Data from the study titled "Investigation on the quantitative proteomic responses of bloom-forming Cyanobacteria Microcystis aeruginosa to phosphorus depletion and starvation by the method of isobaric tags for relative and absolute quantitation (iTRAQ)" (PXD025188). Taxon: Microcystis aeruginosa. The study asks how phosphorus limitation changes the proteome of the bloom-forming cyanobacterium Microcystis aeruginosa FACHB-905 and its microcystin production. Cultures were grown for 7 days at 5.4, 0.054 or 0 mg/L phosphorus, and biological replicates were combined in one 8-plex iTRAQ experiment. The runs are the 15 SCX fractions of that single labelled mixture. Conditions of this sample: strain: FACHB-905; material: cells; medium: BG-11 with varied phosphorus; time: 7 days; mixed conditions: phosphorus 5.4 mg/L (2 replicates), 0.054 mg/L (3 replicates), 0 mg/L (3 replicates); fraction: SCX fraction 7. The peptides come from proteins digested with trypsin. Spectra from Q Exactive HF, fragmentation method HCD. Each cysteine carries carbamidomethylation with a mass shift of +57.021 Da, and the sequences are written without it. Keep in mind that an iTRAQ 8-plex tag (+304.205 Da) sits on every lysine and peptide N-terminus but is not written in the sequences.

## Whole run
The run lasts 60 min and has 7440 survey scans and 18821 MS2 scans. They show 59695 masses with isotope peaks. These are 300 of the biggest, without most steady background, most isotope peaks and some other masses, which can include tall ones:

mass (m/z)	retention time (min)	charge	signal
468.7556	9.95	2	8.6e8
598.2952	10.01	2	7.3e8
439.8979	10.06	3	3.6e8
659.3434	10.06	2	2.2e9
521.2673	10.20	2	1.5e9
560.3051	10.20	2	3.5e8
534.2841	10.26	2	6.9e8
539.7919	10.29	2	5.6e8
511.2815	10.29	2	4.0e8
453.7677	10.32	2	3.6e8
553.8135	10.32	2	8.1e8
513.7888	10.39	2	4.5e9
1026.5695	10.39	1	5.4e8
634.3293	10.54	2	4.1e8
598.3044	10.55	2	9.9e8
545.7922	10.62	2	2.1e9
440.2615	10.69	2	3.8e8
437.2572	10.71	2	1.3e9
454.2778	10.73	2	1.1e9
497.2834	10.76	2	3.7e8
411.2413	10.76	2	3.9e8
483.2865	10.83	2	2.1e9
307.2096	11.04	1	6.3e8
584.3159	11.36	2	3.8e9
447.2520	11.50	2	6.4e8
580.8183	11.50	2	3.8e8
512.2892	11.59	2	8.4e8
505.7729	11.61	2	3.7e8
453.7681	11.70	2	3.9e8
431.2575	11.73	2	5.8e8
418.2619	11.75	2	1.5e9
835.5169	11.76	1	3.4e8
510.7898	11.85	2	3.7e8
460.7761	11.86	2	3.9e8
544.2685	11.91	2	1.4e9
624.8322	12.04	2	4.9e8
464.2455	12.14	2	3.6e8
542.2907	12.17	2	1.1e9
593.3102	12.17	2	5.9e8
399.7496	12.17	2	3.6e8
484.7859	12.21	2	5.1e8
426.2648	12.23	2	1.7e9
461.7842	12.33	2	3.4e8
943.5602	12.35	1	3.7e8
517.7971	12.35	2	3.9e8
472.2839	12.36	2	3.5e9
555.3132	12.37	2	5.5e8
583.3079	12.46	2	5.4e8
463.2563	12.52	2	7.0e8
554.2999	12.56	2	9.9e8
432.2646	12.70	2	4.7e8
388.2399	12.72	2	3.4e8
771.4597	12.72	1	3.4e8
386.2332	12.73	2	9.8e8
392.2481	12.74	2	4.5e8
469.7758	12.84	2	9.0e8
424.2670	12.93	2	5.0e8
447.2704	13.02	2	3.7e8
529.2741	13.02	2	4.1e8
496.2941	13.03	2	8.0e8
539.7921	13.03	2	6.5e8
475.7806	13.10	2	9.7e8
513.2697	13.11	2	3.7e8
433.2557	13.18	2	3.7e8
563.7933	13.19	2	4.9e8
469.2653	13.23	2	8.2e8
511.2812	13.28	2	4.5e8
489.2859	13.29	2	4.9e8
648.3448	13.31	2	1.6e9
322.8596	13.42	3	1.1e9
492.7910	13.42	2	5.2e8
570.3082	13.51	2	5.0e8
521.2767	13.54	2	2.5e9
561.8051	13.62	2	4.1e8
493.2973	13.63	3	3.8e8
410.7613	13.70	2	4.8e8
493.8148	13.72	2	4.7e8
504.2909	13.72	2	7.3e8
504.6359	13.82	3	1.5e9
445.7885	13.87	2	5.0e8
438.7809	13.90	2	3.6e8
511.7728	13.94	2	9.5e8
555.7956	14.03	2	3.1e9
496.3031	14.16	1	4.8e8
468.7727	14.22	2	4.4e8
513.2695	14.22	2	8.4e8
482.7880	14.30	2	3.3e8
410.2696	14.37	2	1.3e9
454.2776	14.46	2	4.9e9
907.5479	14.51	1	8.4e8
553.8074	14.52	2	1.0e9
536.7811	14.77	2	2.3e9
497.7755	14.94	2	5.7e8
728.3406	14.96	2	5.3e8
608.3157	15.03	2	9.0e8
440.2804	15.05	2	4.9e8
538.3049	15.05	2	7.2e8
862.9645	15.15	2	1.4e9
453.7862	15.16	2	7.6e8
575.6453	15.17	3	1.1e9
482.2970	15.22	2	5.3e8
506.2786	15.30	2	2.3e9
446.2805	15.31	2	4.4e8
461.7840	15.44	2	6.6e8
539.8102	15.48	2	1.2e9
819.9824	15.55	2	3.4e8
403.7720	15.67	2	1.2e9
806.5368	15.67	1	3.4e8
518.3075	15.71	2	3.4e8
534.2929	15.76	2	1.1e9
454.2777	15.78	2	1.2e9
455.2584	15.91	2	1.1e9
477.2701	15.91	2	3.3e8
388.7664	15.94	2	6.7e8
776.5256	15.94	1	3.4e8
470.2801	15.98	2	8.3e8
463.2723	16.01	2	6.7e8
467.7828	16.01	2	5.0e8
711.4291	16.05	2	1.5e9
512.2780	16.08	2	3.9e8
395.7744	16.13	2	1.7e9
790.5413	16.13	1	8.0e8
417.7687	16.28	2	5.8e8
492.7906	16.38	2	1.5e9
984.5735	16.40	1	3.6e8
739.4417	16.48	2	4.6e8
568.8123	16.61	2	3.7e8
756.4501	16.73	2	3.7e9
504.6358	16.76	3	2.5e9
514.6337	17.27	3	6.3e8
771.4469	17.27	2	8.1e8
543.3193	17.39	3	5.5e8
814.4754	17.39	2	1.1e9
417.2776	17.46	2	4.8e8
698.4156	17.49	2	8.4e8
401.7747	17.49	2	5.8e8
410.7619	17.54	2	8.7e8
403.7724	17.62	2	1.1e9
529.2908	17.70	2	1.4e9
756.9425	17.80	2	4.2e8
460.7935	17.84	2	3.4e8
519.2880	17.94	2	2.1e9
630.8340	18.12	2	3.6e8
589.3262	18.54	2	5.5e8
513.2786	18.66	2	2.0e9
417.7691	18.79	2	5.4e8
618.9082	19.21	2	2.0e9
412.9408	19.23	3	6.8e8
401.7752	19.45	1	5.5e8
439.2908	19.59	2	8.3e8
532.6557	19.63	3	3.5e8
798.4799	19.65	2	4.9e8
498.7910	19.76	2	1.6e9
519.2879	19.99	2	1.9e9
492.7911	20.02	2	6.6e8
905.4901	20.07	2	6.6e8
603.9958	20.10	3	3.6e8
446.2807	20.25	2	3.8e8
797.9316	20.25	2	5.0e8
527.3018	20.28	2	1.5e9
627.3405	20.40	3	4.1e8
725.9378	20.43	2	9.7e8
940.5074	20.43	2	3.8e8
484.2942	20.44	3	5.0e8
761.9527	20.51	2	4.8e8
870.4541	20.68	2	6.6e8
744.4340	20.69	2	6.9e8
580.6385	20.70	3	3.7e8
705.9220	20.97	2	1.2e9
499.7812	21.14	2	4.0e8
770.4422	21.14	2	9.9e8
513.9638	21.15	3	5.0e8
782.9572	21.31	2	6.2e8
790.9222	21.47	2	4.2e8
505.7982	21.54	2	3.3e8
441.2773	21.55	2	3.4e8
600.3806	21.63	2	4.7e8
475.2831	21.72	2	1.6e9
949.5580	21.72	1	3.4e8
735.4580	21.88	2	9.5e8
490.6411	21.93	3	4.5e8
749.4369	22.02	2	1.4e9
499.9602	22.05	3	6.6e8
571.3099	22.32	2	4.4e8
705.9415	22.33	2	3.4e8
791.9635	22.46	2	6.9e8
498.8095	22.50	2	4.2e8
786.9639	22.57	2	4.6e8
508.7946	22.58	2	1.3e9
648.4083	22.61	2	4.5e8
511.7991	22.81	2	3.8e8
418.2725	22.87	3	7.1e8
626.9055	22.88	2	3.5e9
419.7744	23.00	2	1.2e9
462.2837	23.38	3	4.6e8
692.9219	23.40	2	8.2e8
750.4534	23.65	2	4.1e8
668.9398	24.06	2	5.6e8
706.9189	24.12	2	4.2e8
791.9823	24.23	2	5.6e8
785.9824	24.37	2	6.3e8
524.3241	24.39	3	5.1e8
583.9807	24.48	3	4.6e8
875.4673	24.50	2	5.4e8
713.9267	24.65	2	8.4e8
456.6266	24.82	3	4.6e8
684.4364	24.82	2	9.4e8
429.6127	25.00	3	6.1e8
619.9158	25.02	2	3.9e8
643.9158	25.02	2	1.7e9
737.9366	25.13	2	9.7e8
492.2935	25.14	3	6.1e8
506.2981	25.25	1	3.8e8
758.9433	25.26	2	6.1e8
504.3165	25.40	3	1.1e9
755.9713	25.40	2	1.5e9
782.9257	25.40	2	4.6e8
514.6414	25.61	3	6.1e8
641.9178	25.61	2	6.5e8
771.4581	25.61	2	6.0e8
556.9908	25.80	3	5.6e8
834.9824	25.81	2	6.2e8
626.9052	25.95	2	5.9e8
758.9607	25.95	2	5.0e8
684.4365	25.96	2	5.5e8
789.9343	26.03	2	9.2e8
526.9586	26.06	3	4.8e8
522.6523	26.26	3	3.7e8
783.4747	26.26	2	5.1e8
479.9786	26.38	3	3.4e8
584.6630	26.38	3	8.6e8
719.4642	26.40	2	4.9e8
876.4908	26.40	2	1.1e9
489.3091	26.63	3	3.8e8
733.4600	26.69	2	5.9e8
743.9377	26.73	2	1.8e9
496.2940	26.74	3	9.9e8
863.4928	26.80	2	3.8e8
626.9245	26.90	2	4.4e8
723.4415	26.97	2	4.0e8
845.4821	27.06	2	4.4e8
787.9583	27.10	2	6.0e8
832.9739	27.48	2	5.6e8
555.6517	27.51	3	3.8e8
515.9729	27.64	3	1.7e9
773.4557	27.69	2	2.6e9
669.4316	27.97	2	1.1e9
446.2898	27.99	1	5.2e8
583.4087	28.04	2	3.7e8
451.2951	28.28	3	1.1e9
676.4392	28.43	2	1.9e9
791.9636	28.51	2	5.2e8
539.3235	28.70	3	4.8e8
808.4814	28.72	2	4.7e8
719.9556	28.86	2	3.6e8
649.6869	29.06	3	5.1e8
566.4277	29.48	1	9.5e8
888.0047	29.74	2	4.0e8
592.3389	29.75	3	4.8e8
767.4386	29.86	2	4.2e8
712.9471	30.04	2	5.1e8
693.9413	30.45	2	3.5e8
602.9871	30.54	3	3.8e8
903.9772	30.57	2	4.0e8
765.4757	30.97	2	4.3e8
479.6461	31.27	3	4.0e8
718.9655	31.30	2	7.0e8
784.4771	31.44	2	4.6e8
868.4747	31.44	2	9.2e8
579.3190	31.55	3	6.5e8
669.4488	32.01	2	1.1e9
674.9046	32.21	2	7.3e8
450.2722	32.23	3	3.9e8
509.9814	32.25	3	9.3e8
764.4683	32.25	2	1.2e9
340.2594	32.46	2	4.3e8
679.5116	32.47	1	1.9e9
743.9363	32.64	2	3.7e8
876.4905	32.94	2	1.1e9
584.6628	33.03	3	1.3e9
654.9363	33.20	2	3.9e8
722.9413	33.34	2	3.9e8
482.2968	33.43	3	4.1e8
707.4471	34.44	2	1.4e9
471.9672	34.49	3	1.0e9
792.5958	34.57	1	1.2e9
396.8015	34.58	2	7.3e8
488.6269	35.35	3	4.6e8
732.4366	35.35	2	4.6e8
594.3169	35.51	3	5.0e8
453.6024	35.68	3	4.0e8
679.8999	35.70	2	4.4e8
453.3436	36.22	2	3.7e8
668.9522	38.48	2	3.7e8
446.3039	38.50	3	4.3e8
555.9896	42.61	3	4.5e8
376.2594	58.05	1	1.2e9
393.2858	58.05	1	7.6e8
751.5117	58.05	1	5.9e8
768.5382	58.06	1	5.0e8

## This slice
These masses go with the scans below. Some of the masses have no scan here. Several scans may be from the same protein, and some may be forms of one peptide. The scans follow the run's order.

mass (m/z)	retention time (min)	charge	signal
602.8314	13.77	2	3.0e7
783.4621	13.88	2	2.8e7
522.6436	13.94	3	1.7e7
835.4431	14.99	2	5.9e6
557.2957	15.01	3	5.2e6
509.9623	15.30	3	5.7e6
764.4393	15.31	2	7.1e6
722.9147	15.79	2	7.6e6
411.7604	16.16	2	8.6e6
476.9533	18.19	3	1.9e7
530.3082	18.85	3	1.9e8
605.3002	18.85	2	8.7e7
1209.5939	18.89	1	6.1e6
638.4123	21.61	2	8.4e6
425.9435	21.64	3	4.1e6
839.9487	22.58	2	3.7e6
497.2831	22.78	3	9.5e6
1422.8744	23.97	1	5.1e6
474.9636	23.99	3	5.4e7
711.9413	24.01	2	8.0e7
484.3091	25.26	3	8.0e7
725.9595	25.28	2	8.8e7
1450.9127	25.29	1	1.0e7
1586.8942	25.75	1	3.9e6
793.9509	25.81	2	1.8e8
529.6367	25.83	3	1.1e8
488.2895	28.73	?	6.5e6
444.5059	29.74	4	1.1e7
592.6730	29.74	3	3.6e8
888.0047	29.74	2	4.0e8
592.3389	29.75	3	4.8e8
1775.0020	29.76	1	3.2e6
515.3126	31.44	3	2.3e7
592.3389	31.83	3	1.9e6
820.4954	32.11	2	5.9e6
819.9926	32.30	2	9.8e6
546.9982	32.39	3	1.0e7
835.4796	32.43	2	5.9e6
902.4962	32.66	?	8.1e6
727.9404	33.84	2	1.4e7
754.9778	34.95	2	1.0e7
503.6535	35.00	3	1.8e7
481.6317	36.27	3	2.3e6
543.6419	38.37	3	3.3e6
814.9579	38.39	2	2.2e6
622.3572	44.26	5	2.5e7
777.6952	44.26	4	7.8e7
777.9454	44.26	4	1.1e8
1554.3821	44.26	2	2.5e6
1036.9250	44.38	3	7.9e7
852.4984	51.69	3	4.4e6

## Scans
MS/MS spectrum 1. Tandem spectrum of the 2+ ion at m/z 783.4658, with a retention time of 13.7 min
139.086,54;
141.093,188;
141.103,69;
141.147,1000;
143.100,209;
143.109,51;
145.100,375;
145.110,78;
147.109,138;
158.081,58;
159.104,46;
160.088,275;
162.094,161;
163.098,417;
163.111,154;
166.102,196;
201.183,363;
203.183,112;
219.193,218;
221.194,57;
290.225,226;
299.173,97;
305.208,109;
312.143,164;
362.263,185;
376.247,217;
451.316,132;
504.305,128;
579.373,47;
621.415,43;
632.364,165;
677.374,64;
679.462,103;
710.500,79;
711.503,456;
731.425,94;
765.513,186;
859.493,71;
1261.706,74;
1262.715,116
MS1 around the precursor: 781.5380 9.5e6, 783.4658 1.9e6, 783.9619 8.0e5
First choice: AQQVQQGAK
Certainty: strong, 90%
Protein: Nucleoid-associated protein MAE_23910 (MAE_23910, B0JH61)
Matched peaks: 376.247: b1; 632.364: b3; 451.316: y1; 504.305: b2; 731.425: b4; 859.493: b5; 579.373: y3

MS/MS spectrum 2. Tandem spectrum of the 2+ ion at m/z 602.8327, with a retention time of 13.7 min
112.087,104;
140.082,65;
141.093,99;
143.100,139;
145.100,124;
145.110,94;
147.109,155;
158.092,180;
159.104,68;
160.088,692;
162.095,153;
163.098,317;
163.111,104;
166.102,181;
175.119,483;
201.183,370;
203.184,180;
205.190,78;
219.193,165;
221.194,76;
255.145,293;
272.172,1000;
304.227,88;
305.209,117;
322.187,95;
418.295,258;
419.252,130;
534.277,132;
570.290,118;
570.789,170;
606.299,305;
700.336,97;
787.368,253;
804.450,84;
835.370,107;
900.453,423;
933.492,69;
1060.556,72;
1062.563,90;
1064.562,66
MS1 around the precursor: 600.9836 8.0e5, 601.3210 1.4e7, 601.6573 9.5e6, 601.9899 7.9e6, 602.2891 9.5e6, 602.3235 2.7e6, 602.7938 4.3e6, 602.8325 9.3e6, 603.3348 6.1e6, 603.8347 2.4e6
First choice: LSGNQEPR
Certainty: very strong, 99%
Protein: Nucleoid-associated protein MAE_23910 (MAE_23910, B0JH61)
Matched peaks: 272.172: y2; 175.119: y1; 255.145: y2-NH3; 418.295: b1; 787.368: y7; 158.092: y1-NH3; 112.087: imm. R-NH3; 700.336: y6; 804.450: b5; 933.492: b6

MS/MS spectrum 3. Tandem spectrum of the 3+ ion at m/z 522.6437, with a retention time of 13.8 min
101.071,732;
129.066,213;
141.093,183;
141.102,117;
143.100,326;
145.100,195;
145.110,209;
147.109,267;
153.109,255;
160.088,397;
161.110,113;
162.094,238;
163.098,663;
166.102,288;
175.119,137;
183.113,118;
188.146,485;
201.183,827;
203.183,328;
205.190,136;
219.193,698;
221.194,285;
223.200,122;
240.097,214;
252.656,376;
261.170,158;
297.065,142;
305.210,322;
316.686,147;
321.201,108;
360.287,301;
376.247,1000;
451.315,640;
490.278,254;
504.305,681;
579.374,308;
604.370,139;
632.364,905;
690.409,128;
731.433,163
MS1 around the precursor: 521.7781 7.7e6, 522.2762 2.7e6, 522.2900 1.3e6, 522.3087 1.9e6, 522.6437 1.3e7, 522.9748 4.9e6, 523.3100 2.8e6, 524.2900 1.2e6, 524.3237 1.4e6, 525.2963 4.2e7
The same neutral mass as scan 1, at another charge and at about the same time. Recurring here: scan 1's b1, b2, b3, b4, y1 and y3.
First choice: AQQVQQGAK
Certainty: very strong, 99%
Protein: Nucleoid-associated protein MAE_23910 (MAE_23910, B0JH61)
Matched peaks: 376.247: b1; 632.364: b3; 101.071: imm. Q; 504.305: b2; 451.315: y1; 305.210: whole tag; 579.374: y3; 731.433: b4; 604.370: a3; 690.409: y4-NH3

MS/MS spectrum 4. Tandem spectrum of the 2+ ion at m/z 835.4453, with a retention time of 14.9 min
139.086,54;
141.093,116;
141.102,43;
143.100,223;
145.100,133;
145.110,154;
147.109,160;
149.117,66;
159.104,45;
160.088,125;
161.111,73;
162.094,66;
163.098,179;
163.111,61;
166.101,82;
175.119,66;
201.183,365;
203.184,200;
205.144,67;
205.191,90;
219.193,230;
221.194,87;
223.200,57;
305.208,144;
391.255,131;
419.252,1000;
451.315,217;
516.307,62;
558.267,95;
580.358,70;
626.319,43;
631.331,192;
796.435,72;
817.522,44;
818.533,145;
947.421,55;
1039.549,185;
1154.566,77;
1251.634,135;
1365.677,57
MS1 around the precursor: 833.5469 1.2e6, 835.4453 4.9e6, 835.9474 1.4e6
First choice: NPN[Deamidated]SGVSEEK
Certainty: very strong, 99%
Protein: Glycogen operon protein GlgX homolog (MAE_35070, B0JMP4)
Matched peaks: 419.252: b1; 451.315: y1; 631.331: b3; 1039.549: y7; 305.208: whole tag; 1251.634: y9; 391.255: a1; 1154.566: y8; 796.435: y4; 580.358: y2; 516.307: b2; 626.319: y9^2

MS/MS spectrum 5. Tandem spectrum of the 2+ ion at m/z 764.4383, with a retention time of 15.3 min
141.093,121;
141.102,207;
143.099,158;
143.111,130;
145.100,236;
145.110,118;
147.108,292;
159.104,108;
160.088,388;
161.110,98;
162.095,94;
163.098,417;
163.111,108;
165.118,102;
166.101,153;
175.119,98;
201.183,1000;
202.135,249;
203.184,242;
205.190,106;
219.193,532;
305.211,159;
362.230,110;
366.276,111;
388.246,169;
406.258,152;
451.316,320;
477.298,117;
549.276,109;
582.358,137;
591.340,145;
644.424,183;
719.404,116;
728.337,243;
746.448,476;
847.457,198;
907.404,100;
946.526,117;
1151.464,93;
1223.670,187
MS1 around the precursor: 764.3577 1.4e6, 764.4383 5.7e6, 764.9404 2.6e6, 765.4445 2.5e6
First choice: TANQQVMK
Certainty: very strong, 99%
Protein: Large ribosomal subunit protein bL20 (rplT, B0JSJ8)
Matched peaks: 451.316: y1; 847.457: b5; 305.211: whole tag; 406.258: b1; 591.340: b3; 582.358: y2; 946.526: b6; 477.298: b2; 719.404: b4

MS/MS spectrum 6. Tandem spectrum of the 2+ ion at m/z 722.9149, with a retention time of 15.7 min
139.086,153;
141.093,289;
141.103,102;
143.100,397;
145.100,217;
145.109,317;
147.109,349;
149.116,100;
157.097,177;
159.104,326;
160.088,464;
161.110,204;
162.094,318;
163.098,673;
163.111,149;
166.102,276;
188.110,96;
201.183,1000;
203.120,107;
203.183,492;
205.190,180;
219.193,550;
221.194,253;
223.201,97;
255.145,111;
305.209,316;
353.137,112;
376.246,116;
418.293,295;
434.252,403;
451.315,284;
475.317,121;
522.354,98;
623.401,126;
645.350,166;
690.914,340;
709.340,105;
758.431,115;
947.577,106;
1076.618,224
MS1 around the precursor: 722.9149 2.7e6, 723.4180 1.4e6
First choice: EM[Oxidation]GAITAK
Certainty: strong, 85%
Protein: beta-N-acetylhexosaminidase (MAE_09770, B0JRP9)
Matched peaks: 434.252: b1; 690.914: prec-CH4SO^2; 305.209: whole tag; 451.315: y1; 645.350: b4-CH4SO; 623.401: y3; 758.431: b5-CH4SO; 947.577: y7-CH4SO; 709.340: b4; 522.354: y2

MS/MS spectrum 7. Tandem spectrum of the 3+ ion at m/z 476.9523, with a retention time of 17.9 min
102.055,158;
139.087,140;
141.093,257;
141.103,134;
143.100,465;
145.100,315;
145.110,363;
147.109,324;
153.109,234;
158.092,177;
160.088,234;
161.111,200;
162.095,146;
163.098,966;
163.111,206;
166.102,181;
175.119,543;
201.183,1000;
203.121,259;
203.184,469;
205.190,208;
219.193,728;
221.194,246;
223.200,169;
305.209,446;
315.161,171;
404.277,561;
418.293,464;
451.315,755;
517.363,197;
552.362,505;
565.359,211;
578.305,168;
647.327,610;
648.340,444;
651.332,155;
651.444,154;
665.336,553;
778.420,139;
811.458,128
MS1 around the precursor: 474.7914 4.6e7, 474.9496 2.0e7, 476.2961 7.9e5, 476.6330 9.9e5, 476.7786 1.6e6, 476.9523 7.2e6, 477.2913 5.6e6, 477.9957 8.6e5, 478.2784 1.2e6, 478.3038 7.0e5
First choice: none found

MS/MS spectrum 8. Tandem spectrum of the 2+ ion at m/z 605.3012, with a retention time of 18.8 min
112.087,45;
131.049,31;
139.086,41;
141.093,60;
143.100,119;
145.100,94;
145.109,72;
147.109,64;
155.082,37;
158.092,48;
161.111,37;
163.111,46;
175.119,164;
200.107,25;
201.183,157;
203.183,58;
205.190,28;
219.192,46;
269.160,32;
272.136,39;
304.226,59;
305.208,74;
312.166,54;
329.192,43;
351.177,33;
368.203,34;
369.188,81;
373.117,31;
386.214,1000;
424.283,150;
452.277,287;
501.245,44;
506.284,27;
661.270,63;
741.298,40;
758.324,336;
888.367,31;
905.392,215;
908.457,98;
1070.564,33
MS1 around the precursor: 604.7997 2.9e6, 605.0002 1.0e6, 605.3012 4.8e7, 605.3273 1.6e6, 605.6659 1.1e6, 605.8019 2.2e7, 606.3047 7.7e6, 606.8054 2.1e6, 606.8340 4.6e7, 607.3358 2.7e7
First choice: FPCDGPGR
Certainty: very strong, 99%
Protein: Photosystem I P700 chlorophyll a apoprotein A1 (psaA, B0JUY0)
Matched peaks: 386.214: y4; 758.324: y7; 452.277: b1; 175.119: y1; 424.283: a1; 369.188: y4-NH3; 661.270: y6; 312.166: y3-NH3; 158.092: y1-NH3; 112.087: imm. R-NH3; 501.245: y5; 329.192: y3; 741.298: y7-NH3; 155.082: int(GP); 368.203: y4-H2O; 373.117: int(PCD)

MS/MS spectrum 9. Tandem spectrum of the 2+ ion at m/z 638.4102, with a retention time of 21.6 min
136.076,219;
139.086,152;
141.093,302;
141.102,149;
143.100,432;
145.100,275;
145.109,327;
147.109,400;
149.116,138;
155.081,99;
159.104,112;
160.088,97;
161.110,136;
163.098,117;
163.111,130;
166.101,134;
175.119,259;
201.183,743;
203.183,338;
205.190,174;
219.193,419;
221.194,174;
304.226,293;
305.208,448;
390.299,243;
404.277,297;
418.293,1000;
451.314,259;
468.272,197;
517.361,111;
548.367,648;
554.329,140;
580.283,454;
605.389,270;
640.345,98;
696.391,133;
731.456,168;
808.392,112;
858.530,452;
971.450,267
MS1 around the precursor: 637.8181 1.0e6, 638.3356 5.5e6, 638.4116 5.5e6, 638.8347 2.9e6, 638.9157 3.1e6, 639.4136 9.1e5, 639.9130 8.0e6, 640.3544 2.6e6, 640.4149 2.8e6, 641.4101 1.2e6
First choice: LPGVGPK
Certainty: strong, 95%
Protein: Recombination protein RecR (recR, B0JUQ3)
Matched peaks: 418.293: b1; 548.367: y2; 858.530: y6; 305.208: whole tag; 605.389: y3; 451.314: y1; 390.299: a1

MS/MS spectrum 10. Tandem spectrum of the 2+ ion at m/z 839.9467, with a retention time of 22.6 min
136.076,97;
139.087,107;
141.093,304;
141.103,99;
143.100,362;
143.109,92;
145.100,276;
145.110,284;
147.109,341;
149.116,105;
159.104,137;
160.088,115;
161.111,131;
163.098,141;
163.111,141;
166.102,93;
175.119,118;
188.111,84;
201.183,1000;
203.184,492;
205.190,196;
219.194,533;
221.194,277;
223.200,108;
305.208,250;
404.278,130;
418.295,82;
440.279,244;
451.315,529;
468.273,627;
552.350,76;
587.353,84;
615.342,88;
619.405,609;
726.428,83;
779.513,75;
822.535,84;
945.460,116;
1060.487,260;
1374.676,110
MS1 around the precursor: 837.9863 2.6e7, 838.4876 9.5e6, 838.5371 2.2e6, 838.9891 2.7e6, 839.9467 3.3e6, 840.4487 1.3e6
First choice: unknown

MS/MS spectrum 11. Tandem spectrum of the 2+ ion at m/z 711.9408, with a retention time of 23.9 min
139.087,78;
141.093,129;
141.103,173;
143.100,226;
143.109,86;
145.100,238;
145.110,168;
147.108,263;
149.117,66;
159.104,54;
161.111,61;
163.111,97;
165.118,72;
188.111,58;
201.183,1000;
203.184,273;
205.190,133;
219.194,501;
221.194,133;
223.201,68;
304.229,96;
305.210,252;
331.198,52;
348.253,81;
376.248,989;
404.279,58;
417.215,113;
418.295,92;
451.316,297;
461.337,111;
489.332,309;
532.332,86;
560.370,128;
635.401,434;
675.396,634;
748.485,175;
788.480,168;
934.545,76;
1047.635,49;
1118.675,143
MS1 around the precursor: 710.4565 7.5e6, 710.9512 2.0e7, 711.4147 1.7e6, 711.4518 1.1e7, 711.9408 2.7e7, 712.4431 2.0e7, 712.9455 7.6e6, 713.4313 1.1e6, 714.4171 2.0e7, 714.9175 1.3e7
First choice: AIADLPSK
Certainty: very strong, 99%
Protein: Large ribosomal subunit protein uL10 (rplJ, B0JTA6)
Matched peaks: 376.248: b1; 675.396: b4; 635.401: y3; 489.332: b2; 451.316: y1; 305.210: whole tag; 748.485: y4; 788.480: b5; 560.370: b3; 461.337: a2; 348.253: a1; 934.545: y6; 1047.635: y7

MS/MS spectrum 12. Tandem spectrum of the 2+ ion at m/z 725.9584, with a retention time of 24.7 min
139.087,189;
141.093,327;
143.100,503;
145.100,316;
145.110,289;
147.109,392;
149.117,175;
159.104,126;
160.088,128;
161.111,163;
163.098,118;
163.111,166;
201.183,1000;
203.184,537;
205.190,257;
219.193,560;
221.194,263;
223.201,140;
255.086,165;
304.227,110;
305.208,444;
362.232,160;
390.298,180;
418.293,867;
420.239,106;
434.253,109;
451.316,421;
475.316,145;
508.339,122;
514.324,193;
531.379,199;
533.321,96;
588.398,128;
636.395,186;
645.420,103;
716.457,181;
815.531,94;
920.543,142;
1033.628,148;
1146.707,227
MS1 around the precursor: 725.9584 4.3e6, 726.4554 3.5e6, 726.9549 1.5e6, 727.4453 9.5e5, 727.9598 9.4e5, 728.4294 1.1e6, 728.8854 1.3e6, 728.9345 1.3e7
First choice: ILGGAVGAGK
Certainty: very strong, 99%
Protein: acetyl-CoA C-acetyltransferase (phaA, B0JWU1)
Matched peaks: 418.293: b1; 305.208: whole tag; 451.316: y1; 531.379: b2; 636.395: y4; 716.457: b5; 390.298: a1; 1033.628: y9; 920.543: y8; 588.398: b3; 508.339: y2; 645.420: b4; 815.531: b6

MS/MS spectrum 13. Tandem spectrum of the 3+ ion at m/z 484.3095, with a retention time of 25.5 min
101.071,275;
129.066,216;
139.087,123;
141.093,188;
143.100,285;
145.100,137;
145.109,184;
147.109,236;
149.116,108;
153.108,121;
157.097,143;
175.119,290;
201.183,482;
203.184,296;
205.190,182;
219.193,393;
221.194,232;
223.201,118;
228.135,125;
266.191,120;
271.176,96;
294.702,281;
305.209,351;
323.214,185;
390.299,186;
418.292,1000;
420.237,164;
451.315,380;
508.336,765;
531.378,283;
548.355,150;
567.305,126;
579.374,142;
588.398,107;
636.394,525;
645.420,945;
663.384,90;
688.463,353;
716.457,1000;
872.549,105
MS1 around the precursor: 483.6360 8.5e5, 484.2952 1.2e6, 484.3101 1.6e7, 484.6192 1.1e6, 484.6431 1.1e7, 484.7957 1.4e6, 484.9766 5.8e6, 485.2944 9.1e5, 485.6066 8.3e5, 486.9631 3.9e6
Same neutral mass as scan 12, at another charge. Shared peaks include that scan's b1, b2, b3, b4, b5, y1, y2 and y4.
First choice: ILGGAVGAGK
Certainty: very strong, 99%
Protein: acetyl-CoA C-acetyltransferase (phaA, B0JWU1)
Matched peaks: 418.292: b1; 716.457: b5; 645.420: b4; 508.336: y2; 636.394: y4; 451.315: y1; 688.463: a5; 305.209: whole tag; 531.378: b2; 101.071: int(GA-CO); 129.066: int(GA); 390.299: a1; 157.097: int(VG); 579.374: y3; 228.135: int(LGG); 588.398: b3; 872.549: b7

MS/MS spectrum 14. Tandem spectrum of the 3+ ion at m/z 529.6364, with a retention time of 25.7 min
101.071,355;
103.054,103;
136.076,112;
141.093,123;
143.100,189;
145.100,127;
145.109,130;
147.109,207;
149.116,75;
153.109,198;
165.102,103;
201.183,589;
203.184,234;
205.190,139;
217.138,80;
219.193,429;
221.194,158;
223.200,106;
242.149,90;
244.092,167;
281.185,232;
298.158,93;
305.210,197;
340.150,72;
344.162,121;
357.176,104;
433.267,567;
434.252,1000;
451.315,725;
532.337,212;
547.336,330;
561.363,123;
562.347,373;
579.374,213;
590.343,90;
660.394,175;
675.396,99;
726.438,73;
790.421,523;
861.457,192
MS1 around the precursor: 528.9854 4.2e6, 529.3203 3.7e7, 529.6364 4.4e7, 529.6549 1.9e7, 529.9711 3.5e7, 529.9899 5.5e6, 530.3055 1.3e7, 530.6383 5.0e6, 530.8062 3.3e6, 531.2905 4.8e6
First choice: ELQDAFQK
Certainty: very strong, 99%
Protein: Nucleoid-associated protein MAE_23910 (MAE_23910, B0JH61)
Matched peaks: 434.252: b1; 451.315: y1; 790.421: b4; 562.347: y2-NH3; 101.071: imm. Q; 547.336: b2; 579.374: y2; 305.210: whole tag; 861.457: b5; 561.363: y2-H2O; 357.176: int(LQD); 675.396: b3; 726.438: y3

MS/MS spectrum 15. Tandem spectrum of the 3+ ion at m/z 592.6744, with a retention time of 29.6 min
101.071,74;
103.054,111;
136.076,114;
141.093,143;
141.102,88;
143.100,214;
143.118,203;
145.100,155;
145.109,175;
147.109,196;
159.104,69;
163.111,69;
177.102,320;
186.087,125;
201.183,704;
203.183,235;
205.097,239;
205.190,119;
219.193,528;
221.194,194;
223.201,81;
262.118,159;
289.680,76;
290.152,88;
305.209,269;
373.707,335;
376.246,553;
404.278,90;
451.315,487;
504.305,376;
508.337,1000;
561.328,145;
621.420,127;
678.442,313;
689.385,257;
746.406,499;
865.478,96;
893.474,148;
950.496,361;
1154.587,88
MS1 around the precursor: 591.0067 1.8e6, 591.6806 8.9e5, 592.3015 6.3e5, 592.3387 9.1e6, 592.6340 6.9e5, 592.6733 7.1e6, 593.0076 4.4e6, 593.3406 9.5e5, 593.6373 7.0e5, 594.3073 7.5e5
First choice: AQGQGFGFGLGK with an M+1 precursor
Certainty: very strong, 99%
Protein: Nucleoid-associated protein MAE_23910 (MAE_23910, B0JH61)
Matched peaks: 508.337: y2; 376.246: b1; 746.406: b5; 451.315: y1; 504.305: b2; 950.496: b7; 177.102: int(GF-CO); 678.442: y4; 305.209: whole tag; 689.385: b4; 205.097: int(GF); 262.118: int(GFG); 893.474: b6; 561.328: b3; 621.420: y3; 186.087: int(QG); 865.478: a6; 1154.587: b9; 101.071: imm. Q

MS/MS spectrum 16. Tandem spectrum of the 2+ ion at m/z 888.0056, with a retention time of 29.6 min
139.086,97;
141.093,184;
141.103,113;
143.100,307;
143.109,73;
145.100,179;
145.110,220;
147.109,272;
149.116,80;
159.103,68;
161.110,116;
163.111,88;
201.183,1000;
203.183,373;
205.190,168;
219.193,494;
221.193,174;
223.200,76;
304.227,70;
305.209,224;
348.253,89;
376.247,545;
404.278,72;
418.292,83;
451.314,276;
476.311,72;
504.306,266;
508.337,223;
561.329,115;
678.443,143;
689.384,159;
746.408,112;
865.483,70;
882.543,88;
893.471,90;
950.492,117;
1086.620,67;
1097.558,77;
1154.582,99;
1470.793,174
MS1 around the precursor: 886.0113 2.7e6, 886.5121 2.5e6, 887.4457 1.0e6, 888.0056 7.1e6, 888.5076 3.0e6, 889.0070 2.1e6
First choice: AQGQGFGFGLGK
Certainty: very strong, 99%
Protein: Nucleoid-associated protein MAE_23910 (MAE_23910, B0JH61)
Matched peaks: 376.247: b1; 451.314: y1; 504.306: b2; 305.209: whole tag; 508.337: y2; 689.384: b4; 678.443: y4; 950.492: b7; 561.329: b3; 746.408: b5; 1154.582: b9; 893.471: b6; 348.253: a1; 882.543: y6; 1097.558: b8; 476.311: a2; 865.483: a6; 1086.620: y8

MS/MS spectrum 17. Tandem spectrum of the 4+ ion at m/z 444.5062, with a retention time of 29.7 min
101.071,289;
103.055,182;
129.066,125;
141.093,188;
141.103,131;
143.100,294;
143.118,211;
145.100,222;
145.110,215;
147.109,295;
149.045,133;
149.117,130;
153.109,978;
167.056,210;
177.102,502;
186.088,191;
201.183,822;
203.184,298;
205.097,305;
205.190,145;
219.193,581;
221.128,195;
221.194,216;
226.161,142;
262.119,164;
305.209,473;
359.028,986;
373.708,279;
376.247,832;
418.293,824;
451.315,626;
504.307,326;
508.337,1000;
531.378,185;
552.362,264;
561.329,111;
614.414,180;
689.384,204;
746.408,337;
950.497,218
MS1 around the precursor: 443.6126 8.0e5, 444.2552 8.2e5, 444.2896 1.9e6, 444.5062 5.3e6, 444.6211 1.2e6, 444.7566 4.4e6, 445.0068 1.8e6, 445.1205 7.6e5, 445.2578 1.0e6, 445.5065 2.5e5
The same neutral mass as scan 16, in a different charge state and at about the same time. Recurring here: scan 16's b1, b2, b3, b4, b5, b7, y1 and y2.
First choice: AQGQGFGFGLGK
Certainty: very strong, 99%
Protein: Nucleoid-associated protein MAE_23910 (MAE_23910, B0JH61)
Matched peaks: 508.337: y2; 376.247: b1; 451.315: y1; 305.209: whole tag; 746.408: b5; 504.307: b2; 101.071: imm. Q; 950.497: b7; 689.384: b4; 262.119: int(GFG); 226.161: y1^2; 561.329: b3

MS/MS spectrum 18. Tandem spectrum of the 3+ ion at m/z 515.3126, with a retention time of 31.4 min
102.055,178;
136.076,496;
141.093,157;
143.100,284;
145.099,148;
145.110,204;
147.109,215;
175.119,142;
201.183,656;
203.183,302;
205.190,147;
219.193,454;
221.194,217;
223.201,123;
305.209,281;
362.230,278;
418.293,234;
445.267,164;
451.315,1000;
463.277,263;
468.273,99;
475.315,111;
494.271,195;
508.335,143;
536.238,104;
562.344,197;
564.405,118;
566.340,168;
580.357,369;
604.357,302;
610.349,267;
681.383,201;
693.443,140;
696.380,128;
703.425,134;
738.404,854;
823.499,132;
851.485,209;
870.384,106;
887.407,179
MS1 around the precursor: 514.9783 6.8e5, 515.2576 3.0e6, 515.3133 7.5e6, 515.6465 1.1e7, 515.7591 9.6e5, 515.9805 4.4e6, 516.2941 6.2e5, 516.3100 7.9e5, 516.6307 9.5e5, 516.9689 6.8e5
First choice: GTFAGLIEK
Certainty: very strong, 99%
Protein: Glycogen operon protein GlgX homolog (MAE_35070, B0JMP4)
Matched peaks: 451.315: y1; 738.404: b5; 580.357: y2; 305.209: whole tag; 362.230: b1; 610.349: b3; 463.277: b2; 851.485: b6; 681.383: b4; 562.344: y2-H2O; 102.055: imm. E; 445.267: b2-H2O; 693.443: y3

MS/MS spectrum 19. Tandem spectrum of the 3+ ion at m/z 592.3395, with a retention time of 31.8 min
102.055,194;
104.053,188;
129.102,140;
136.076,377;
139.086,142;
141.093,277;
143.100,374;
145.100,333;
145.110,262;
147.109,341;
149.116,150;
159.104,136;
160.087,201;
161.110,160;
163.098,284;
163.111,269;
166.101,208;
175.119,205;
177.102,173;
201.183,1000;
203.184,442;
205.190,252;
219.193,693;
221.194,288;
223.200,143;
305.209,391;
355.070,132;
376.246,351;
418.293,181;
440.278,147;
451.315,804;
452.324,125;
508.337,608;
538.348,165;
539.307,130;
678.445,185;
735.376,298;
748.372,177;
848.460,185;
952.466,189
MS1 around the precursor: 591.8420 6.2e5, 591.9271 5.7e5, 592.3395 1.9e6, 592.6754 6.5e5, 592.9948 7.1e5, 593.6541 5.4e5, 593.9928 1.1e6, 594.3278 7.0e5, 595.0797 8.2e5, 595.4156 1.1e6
Same neutral mass as scan 16, at another charge, but 2 min later. Recurring here: that scan's b1, y1, y2 and y4.
First choice: AQGQGFGFGLGK
Certainty: strong, 90%
Protein: Nucleoid-associated protein MAE_23910 (MAE_23910, B0JH61)
Matched peaks: 451.315: y1; 508.337: y2; 376.246: b1; 678.445: y4

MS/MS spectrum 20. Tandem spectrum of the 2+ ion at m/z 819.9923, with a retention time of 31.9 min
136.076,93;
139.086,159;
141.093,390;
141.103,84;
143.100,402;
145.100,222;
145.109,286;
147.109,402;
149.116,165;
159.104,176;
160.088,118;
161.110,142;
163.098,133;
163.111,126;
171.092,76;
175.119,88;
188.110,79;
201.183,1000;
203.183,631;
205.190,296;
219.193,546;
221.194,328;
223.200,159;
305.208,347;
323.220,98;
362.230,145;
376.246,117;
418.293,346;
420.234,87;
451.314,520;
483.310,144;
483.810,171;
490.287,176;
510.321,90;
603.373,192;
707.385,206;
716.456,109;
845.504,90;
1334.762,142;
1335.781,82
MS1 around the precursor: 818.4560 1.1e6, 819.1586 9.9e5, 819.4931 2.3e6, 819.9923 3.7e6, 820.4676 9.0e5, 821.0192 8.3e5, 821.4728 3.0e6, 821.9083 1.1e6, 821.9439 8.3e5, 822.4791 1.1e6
First choice: GQLIETLEK
Certainty: strong, 90%
Protein: Cyclic nucleotide-binding domain like (MAE_52850, B0JY69)
Matched peaks: 451.314: y1; 305.208: whole tag; 603.373: b3; 490.287: b2; 362.230: b1; 716.456: b4; 845.504: b5

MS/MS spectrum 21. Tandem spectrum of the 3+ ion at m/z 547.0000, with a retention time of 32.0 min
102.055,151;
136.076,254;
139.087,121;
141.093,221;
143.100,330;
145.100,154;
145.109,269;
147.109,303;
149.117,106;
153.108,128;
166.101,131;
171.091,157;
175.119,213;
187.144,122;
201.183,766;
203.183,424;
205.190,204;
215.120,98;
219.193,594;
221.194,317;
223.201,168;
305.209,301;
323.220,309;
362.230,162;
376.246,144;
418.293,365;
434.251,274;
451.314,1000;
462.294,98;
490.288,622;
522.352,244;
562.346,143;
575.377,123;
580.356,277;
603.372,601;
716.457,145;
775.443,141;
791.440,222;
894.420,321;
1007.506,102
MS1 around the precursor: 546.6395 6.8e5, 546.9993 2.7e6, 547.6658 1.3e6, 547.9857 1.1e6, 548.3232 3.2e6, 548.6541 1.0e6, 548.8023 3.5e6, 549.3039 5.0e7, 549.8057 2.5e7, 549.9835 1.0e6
The same neutral mass as scan 20, in a different charge state and at about the same time. Recurring here: scan 20's b1, b2, b3, b4 and y1.
First choice: GQLIETLEK
Certainty: very strong, 99%
Protein: Cyclic nucleotide-binding domain like (MAE_52850, B0JY69)
Matched peaks: 451.314: y1; 490.288: b2; 603.372: b3; 305.209: whole tag; 580.356: y2; 362.230: b1; 102.055: imm. E; 716.457: b4; 562.346: y2-H2O; 575.377: a3; 462.294: a2

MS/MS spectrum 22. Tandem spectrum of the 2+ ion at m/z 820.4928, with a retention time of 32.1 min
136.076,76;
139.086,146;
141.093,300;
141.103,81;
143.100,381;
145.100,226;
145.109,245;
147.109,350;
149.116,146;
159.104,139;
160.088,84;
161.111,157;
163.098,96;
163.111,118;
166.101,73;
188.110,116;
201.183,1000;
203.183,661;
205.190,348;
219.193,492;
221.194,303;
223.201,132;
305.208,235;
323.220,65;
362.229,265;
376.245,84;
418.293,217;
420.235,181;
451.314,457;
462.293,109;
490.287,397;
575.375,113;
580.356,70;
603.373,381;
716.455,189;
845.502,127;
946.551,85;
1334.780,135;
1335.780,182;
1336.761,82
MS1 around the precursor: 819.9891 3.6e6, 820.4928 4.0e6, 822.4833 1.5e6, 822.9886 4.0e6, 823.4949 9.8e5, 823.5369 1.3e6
First choice: GQLIETLEK with an M+1 precursor
Certainty: very strong, 99%
Protein: Cyclic nucleotide-binding domain like (MAE_52850, B0JY69)
Matched peaks: 451.314: y1; 490.287: b2; 603.373: b3; 362.229: b1; 305.208: whole tag; 716.455: b4; 845.502: b5; 575.375: a3; 462.293: a2; 946.551: b6; 580.356: y2

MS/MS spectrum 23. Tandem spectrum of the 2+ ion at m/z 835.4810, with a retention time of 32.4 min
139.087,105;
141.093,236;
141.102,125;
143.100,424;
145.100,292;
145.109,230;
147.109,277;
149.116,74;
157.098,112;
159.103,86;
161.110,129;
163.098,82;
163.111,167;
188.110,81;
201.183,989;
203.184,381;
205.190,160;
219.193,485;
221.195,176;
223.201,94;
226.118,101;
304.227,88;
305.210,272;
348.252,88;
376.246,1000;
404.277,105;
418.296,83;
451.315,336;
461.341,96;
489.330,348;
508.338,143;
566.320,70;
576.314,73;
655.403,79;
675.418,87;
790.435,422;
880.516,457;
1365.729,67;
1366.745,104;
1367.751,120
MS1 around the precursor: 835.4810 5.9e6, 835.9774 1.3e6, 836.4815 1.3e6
First choice: AIWDPQFGK
Certainty: very strong, 99%
Protein: Photosystem I P700 chlorophyll a apoprotein A2 (psaB, B0JUY1)
Matched peaks: 376.246: b1; 880.516: y5; 790.435: b4; 489.330: b2; 451.315: y1; 305.210: whole tag; 508.338: y2; 461.341: a2; 348.252: a1; 655.403: y3

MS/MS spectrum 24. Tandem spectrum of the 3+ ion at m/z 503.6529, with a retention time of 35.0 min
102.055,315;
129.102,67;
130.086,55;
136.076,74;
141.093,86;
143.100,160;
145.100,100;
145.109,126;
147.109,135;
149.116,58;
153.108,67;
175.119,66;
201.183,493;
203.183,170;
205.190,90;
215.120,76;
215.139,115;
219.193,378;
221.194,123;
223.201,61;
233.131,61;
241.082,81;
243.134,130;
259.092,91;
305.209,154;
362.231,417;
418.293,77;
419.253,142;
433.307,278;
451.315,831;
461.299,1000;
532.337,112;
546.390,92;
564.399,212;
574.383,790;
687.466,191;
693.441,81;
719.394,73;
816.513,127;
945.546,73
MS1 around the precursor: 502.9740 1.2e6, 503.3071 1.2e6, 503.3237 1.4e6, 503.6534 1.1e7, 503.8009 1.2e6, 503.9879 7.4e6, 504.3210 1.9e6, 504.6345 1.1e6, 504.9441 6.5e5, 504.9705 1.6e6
First choice: GVILEELK
Certainty: very strong, 99%
Protein: Large ribosomal subunit protein uL10 (rplJ, B0JTA6)
Matched peaks: 461.299: b2; 451.315: y1; 574.383: b3; 362.231: b1; 102.055: imm. E; 433.307: a2; 564.399: y2; 687.466: b4; 305.209: whole tag; 243.134: int(LE); 816.513: b5; 215.139: int(LE-CO); 546.390: a3; 259.092: int(EE); 241.082: int(EE-H2O); 693.441: y3; 945.546: b6

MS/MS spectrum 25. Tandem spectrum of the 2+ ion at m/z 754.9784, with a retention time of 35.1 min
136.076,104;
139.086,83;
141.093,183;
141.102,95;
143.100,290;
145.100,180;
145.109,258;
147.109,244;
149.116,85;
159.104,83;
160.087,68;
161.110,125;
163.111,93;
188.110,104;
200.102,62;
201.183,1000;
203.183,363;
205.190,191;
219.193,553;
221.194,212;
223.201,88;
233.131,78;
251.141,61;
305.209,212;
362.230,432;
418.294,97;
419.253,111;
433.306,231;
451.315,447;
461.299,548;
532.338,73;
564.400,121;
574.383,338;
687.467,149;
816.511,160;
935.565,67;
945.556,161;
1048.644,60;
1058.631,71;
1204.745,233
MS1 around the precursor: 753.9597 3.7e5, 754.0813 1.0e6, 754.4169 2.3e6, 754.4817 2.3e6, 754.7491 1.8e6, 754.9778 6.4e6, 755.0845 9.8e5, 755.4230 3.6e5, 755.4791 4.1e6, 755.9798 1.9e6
Same neutral mass as scan 24, at another charge and at about the same time. The peaks in common include scan 24's b1, b2, b3, b4, b5, b6, y1 and y2.
First choice: GVILEELK
Certainty: very strong, 99%
Protein: Large ribosomal subunit protein uL10 (rplJ, B0JTA6)
Matched peaks: 461.299: b2; 451.315: y1; 362.230: b1; 574.383: b3; 433.306: a2; 305.209: whole tag; 945.556: b6; 816.511: b5; 687.467: b4; 564.400: y2; 1058.631: b7; 935.565: y5; 1048.644: y6

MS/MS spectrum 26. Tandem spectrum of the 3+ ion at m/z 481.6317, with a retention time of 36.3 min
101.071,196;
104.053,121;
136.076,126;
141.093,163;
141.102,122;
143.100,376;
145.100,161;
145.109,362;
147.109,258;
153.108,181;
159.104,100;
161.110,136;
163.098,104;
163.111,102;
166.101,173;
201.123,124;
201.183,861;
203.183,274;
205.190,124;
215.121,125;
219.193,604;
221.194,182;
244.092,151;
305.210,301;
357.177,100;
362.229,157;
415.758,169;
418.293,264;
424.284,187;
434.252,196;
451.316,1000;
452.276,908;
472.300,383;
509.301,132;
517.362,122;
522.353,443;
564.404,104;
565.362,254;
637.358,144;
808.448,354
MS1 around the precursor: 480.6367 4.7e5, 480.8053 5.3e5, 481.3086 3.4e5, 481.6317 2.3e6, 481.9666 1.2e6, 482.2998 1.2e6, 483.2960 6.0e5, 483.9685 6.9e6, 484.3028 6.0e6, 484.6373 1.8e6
First choice: no peptide assigned

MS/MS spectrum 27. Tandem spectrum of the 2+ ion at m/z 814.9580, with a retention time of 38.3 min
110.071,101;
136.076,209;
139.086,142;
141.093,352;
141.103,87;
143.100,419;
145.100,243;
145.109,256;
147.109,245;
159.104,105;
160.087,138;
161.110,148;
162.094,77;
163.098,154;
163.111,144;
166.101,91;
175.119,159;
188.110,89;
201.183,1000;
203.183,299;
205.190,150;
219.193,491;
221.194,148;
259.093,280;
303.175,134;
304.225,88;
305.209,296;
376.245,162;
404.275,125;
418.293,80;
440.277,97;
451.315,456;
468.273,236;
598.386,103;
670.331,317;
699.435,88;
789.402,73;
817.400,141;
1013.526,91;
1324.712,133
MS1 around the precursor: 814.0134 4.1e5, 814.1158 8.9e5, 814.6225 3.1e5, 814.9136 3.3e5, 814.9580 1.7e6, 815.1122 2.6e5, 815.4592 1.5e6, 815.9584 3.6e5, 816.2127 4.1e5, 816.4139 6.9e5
First choice: YSDFLTFK
Certainty: very strong, 99%
Protein: Photosystem I P700 chlorophyll a apoprotein A1 (psaA, B0JUY0)
Matched peaks: 451.315: y1; 670.331: b3; 305.209: whole tag; 468.273: b1; 136.076: imm. Y; 817.400: b4; 598.386: y2; 440.277: a1; 1013.526: b6-H2O; 699.435: y3; 789.402: a4

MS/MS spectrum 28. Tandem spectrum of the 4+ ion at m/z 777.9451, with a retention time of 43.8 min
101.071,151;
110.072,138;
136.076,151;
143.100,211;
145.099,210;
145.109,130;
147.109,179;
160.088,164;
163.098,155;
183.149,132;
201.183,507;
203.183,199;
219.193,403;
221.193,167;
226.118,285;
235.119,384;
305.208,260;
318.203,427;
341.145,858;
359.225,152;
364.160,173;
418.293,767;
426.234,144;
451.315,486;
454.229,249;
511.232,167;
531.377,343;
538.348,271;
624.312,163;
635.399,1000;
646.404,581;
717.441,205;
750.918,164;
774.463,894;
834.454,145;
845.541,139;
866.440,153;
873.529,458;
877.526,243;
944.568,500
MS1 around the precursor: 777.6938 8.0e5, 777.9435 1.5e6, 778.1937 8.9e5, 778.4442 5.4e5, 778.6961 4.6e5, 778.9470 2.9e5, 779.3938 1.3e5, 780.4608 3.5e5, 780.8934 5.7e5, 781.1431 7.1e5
First choice: LLDAGVAPQDIPLPHEFILEPSK with an M+1 precursor
Certainty: strong, 90%
Protein: Photosystem I P700 chlorophyll a apoprotein A1 (psaA, B0JUY0)
Matched peaks: 635.399: y3; 774.463: b5; 341.145: int(PQD); 418.293: b1; 646.404: b3; 944.568: b7; 451.315: y1; 873.529: b6; 318.203: y3^2; 235.119: int(PH); 531.377: b2; 226.118: int(PQ); 538.348: y2; 305.208: whole tag; 454.229: int(PQDI); 877.526: y5; 717.441: b4; 364.160: int(PHE); 750.918: y10^2; 624.312: int(PHEFI); 101.071: imm. Q; 110.072: imm. H

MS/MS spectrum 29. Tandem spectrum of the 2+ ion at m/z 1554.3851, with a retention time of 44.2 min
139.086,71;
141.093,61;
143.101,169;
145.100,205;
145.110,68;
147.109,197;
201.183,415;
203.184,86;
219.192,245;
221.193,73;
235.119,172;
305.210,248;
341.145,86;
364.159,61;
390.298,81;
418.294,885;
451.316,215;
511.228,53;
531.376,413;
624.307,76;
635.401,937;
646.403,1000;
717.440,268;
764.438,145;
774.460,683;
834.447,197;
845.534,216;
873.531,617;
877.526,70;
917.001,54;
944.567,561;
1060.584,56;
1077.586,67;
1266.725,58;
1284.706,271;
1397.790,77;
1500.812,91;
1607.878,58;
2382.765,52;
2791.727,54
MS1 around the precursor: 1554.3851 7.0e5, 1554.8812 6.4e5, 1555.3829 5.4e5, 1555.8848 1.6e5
First choice: LLDAGVAPQDIPLPHEFILEPSK
Certainty: very strong, 99%
Protein: Photosystem I P700 chlorophyll a apoprotein A1 (psaA, B0JUY0)
Matched peaks: 646.403: b3; 635.401: y3; 418.294: b1; 774.460: b5; 873.531: b6; 944.567: b7; 531.376: b2; 1284.706: b10; 717.440: b4; 305.210: whole tag; 845.534: a6; 451.316: y1; 235.119: int(PH); 764.438: y4; 1500.812: y10; 341.145: int(PQD); 390.298: a1; 1397.790: b11; 624.307: int(PHEFI); 877.526: y5; 364.159: int(PHE); 1266.725: y8; 511.228: int(PHEF)

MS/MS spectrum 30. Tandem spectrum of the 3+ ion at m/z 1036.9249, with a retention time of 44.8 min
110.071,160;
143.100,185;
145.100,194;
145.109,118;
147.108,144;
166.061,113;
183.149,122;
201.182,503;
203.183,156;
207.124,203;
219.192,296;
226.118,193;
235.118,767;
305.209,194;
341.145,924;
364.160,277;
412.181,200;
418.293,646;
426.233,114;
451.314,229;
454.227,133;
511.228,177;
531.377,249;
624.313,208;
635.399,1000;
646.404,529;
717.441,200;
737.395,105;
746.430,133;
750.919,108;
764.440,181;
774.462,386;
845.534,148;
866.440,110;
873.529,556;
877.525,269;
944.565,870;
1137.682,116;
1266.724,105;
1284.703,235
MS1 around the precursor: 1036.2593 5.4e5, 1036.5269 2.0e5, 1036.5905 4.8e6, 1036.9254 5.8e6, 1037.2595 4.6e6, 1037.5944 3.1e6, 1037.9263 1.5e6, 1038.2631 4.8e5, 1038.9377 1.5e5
First choice: LLDAGVAPQDIPLPHEFILEPSK with an M+1 precursor
Certainty: very strong, 99%
Protein: Photosystem I P700 chlorophyll a apoprotein A1 (psaA, B0JUY0)
Matched peaks: 635.399: y3; 341.145: int(PQD); 944.565: b7; 235.118: int(PH); 418.293: b1; 873.529: b6; 646.404: b3; 774.462: b5; 364.160: int(PHE); 877.525: y5; 531.377: b2; 1284.703: b10; 451.314: y1; 624.313: int(PHEFI); 207.124: int(PH-CO); 412.181: int(APQD); 717.441: b4; 305.209: whole tag; 226.118: int(PQ); 764.440: y4; 511.228: int(PHEF); 110.071: imm. H; 845.534: a6; 454.227: int(PQDI); 746.430: y4-H2O; 1137.682: y7; 750.919: y10^2; 1266.724: y8; 737.395: int(PHEFIL)

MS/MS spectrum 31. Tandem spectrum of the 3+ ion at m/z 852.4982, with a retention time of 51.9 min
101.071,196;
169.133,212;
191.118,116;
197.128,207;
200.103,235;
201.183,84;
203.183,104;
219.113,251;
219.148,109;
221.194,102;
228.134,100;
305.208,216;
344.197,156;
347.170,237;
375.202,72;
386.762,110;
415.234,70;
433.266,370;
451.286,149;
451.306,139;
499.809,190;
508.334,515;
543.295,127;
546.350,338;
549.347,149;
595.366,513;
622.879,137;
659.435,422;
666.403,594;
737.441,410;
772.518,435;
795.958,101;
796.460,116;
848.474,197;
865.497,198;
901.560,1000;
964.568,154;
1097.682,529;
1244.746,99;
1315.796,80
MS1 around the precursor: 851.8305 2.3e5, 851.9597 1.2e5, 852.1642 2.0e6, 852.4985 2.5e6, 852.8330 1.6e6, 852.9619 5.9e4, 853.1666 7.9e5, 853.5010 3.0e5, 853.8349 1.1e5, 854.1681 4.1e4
First choice: QILIEPVFAQFVQAASGK with an M+1 precursor
Certainty: very strong, 99%
Protein: Photosystem I P700 chlorophyll a apoprotein A2 (psaB, B0JUY1)
Matched peaks: 901.560: b5; 666.403: y4; 1097.682: b7; 508.334: y2; 595.366: y3; 772.518: b4; 659.435: b3; 737.441: y5; 433.266: b1; 546.350: b2; 219.113: int(FA); 347.170: int(FAQ); 200.103: int(AQ); 305.208: whole tag; 169.133: int(PV-CO); 197.128: int(PV); 865.497: y6; 848.474: y6-NH3; 101.071: imm. Q; 344.197: int(PVF); 964.568: y7; 191.118: int(FA-CO); 228.134: int(VQ); 1244.746: b8; 1315.796: b9; 375.202: int(QFV); 415.234: int(PVFA)

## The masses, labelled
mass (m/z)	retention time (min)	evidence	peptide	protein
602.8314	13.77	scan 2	LSGNQEPR	MAE_23910
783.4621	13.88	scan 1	AQQVQQGAK	MAE_23910
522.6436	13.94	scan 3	AQQVQQGAK	MAE_23910
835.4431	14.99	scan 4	NPN[Deamidated]SGVSEEK	Glycogen operon protein GlgX homolog (B0JMP4)
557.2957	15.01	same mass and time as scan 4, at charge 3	NPN[Deamidated]SGVSEEK	Glycogen operon protein GlgX homolog (B0JMP4)
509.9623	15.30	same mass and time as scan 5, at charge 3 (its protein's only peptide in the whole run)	TANQQVMK	rplT (rests on one peptide)
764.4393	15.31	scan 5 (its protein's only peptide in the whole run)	TANQQVMK	rplT (rests on one peptide)
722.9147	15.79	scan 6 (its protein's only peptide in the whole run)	EM[Oxidation]GAITAK	beta-N-acetylhexosaminidase (B0JRP9) (rests on one peptide)
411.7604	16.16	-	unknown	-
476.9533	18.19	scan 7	unknown	-
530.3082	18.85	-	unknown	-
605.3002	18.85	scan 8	FPCDGPGR	psaA
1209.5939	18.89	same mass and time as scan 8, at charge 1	FPCDGPGR	psaA
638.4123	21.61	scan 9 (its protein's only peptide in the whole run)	LPGVGPK	recR (rests on one peptide)
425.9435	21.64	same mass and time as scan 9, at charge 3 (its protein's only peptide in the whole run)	LPGVGPK	recR (rests on one peptide)
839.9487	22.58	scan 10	unknown	-
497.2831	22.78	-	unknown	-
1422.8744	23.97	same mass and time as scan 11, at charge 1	AIADLPSK	rplJ
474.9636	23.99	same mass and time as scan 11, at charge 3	AIADLPSK	rplJ
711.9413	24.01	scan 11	AIADLPSK	rplJ
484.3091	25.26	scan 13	ILGGAVGAGK	phaA
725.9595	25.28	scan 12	ILGGAVGAGK	phaA
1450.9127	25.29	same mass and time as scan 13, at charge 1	ILGGAVGAGK	phaA
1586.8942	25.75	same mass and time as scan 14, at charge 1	ELQDAFQK	MAE_23910
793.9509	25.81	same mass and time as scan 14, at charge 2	ELQDAFQK	MAE_23910
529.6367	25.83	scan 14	ELQDAFQK	MAE_23910
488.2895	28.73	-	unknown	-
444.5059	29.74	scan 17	AQGQGFGFGLGK	MAE_23910
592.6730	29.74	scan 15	AQGQGFGFGLGK with an M+1 precursor	MAE_23910
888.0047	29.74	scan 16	AQGQGFGFGLGK	MAE_23910
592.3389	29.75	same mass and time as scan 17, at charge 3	AQGQGFGFGLGK	MAE_23910
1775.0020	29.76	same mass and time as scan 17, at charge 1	AQGQGFGFGLGK	MAE_23910
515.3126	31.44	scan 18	GTFAGLIEK	Glycogen operon protein GlgX homolog (B0JMP4)
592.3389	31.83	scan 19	AQGQGFGFGLGK	MAE_23910
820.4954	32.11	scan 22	GQLIETLEK with an M+1 precursor	Cyclic nucleotide-binding domain like (B0JY69)
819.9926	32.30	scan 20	GQLIETLEK	Cyclic nucleotide-binding domain like (B0JY69)
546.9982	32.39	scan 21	GQLIETLEK	Cyclic nucleotide-binding domain like (B0JY69)
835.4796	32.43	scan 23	AIWDPQFGK	psaB
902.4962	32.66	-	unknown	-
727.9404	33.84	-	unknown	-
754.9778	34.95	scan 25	GVILEELK	rplJ
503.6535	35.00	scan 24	GVILEELK	rplJ
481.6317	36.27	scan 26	unknown	-
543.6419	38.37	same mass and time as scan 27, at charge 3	YSDFLTFK	psaA
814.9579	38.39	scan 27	YSDFLTFK	psaA
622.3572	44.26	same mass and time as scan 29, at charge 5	LLDAGVAPQDIPLPHEFILEPSK	psaA
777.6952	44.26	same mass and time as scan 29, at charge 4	LLDAGVAPQDIPLPHEFILEPSK	psaA
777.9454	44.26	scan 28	LLDAGVAPQDIPLPHEFILEPSK with an M+1 precursor	psaA
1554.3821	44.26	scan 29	LLDAGVAPQDIPLPHEFILEPSK	psaA
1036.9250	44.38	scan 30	LLDAGVAPQDIPLPHEFILEPSK with an M+1 precursor	psaA
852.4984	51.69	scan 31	QILIEPVFAQFVQAASGK with an M+1 precursor	psaB

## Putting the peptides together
- Scans 1, 2, 3, 14, 15, 16, 17 and 19: 4 peptides of Nucleoid-associated protein MAE_23910 (MAE_23910, B0JH61). These scans cover residues 2-13, 16-32 and 56-63 of its 114 residues.
- Scans 4 and 18: 2 peptides of Glycogen operon protein GlgX homolog (MAE_35070, B0JMP4). These scans cover residues 167-176 and 178-186 of its 692 residues.
- Scans 8, 27, 28, 29 and 30: 3 peptides of Photosystem I P700 chlorophyll a apoprotein A1 (psaA, B0JUY0). These scans cover residues 224-246, 269-276 and 570-577 of its 749 residues.
- Scans 11, 24 and 25: 2 peptides of Large ribosomal subunit protein uL10 (rplJ, B0JTA6). These scans cover residues 9-16 and 130-137 of its 182 residues.
- Scans 23 and 31: 2 peptides of Photosystem I P700 chlorophyll a apoprotein A2 (psaB, B0JUY1). These scans cover residues 90-98 and 452-469 of its 737 residues.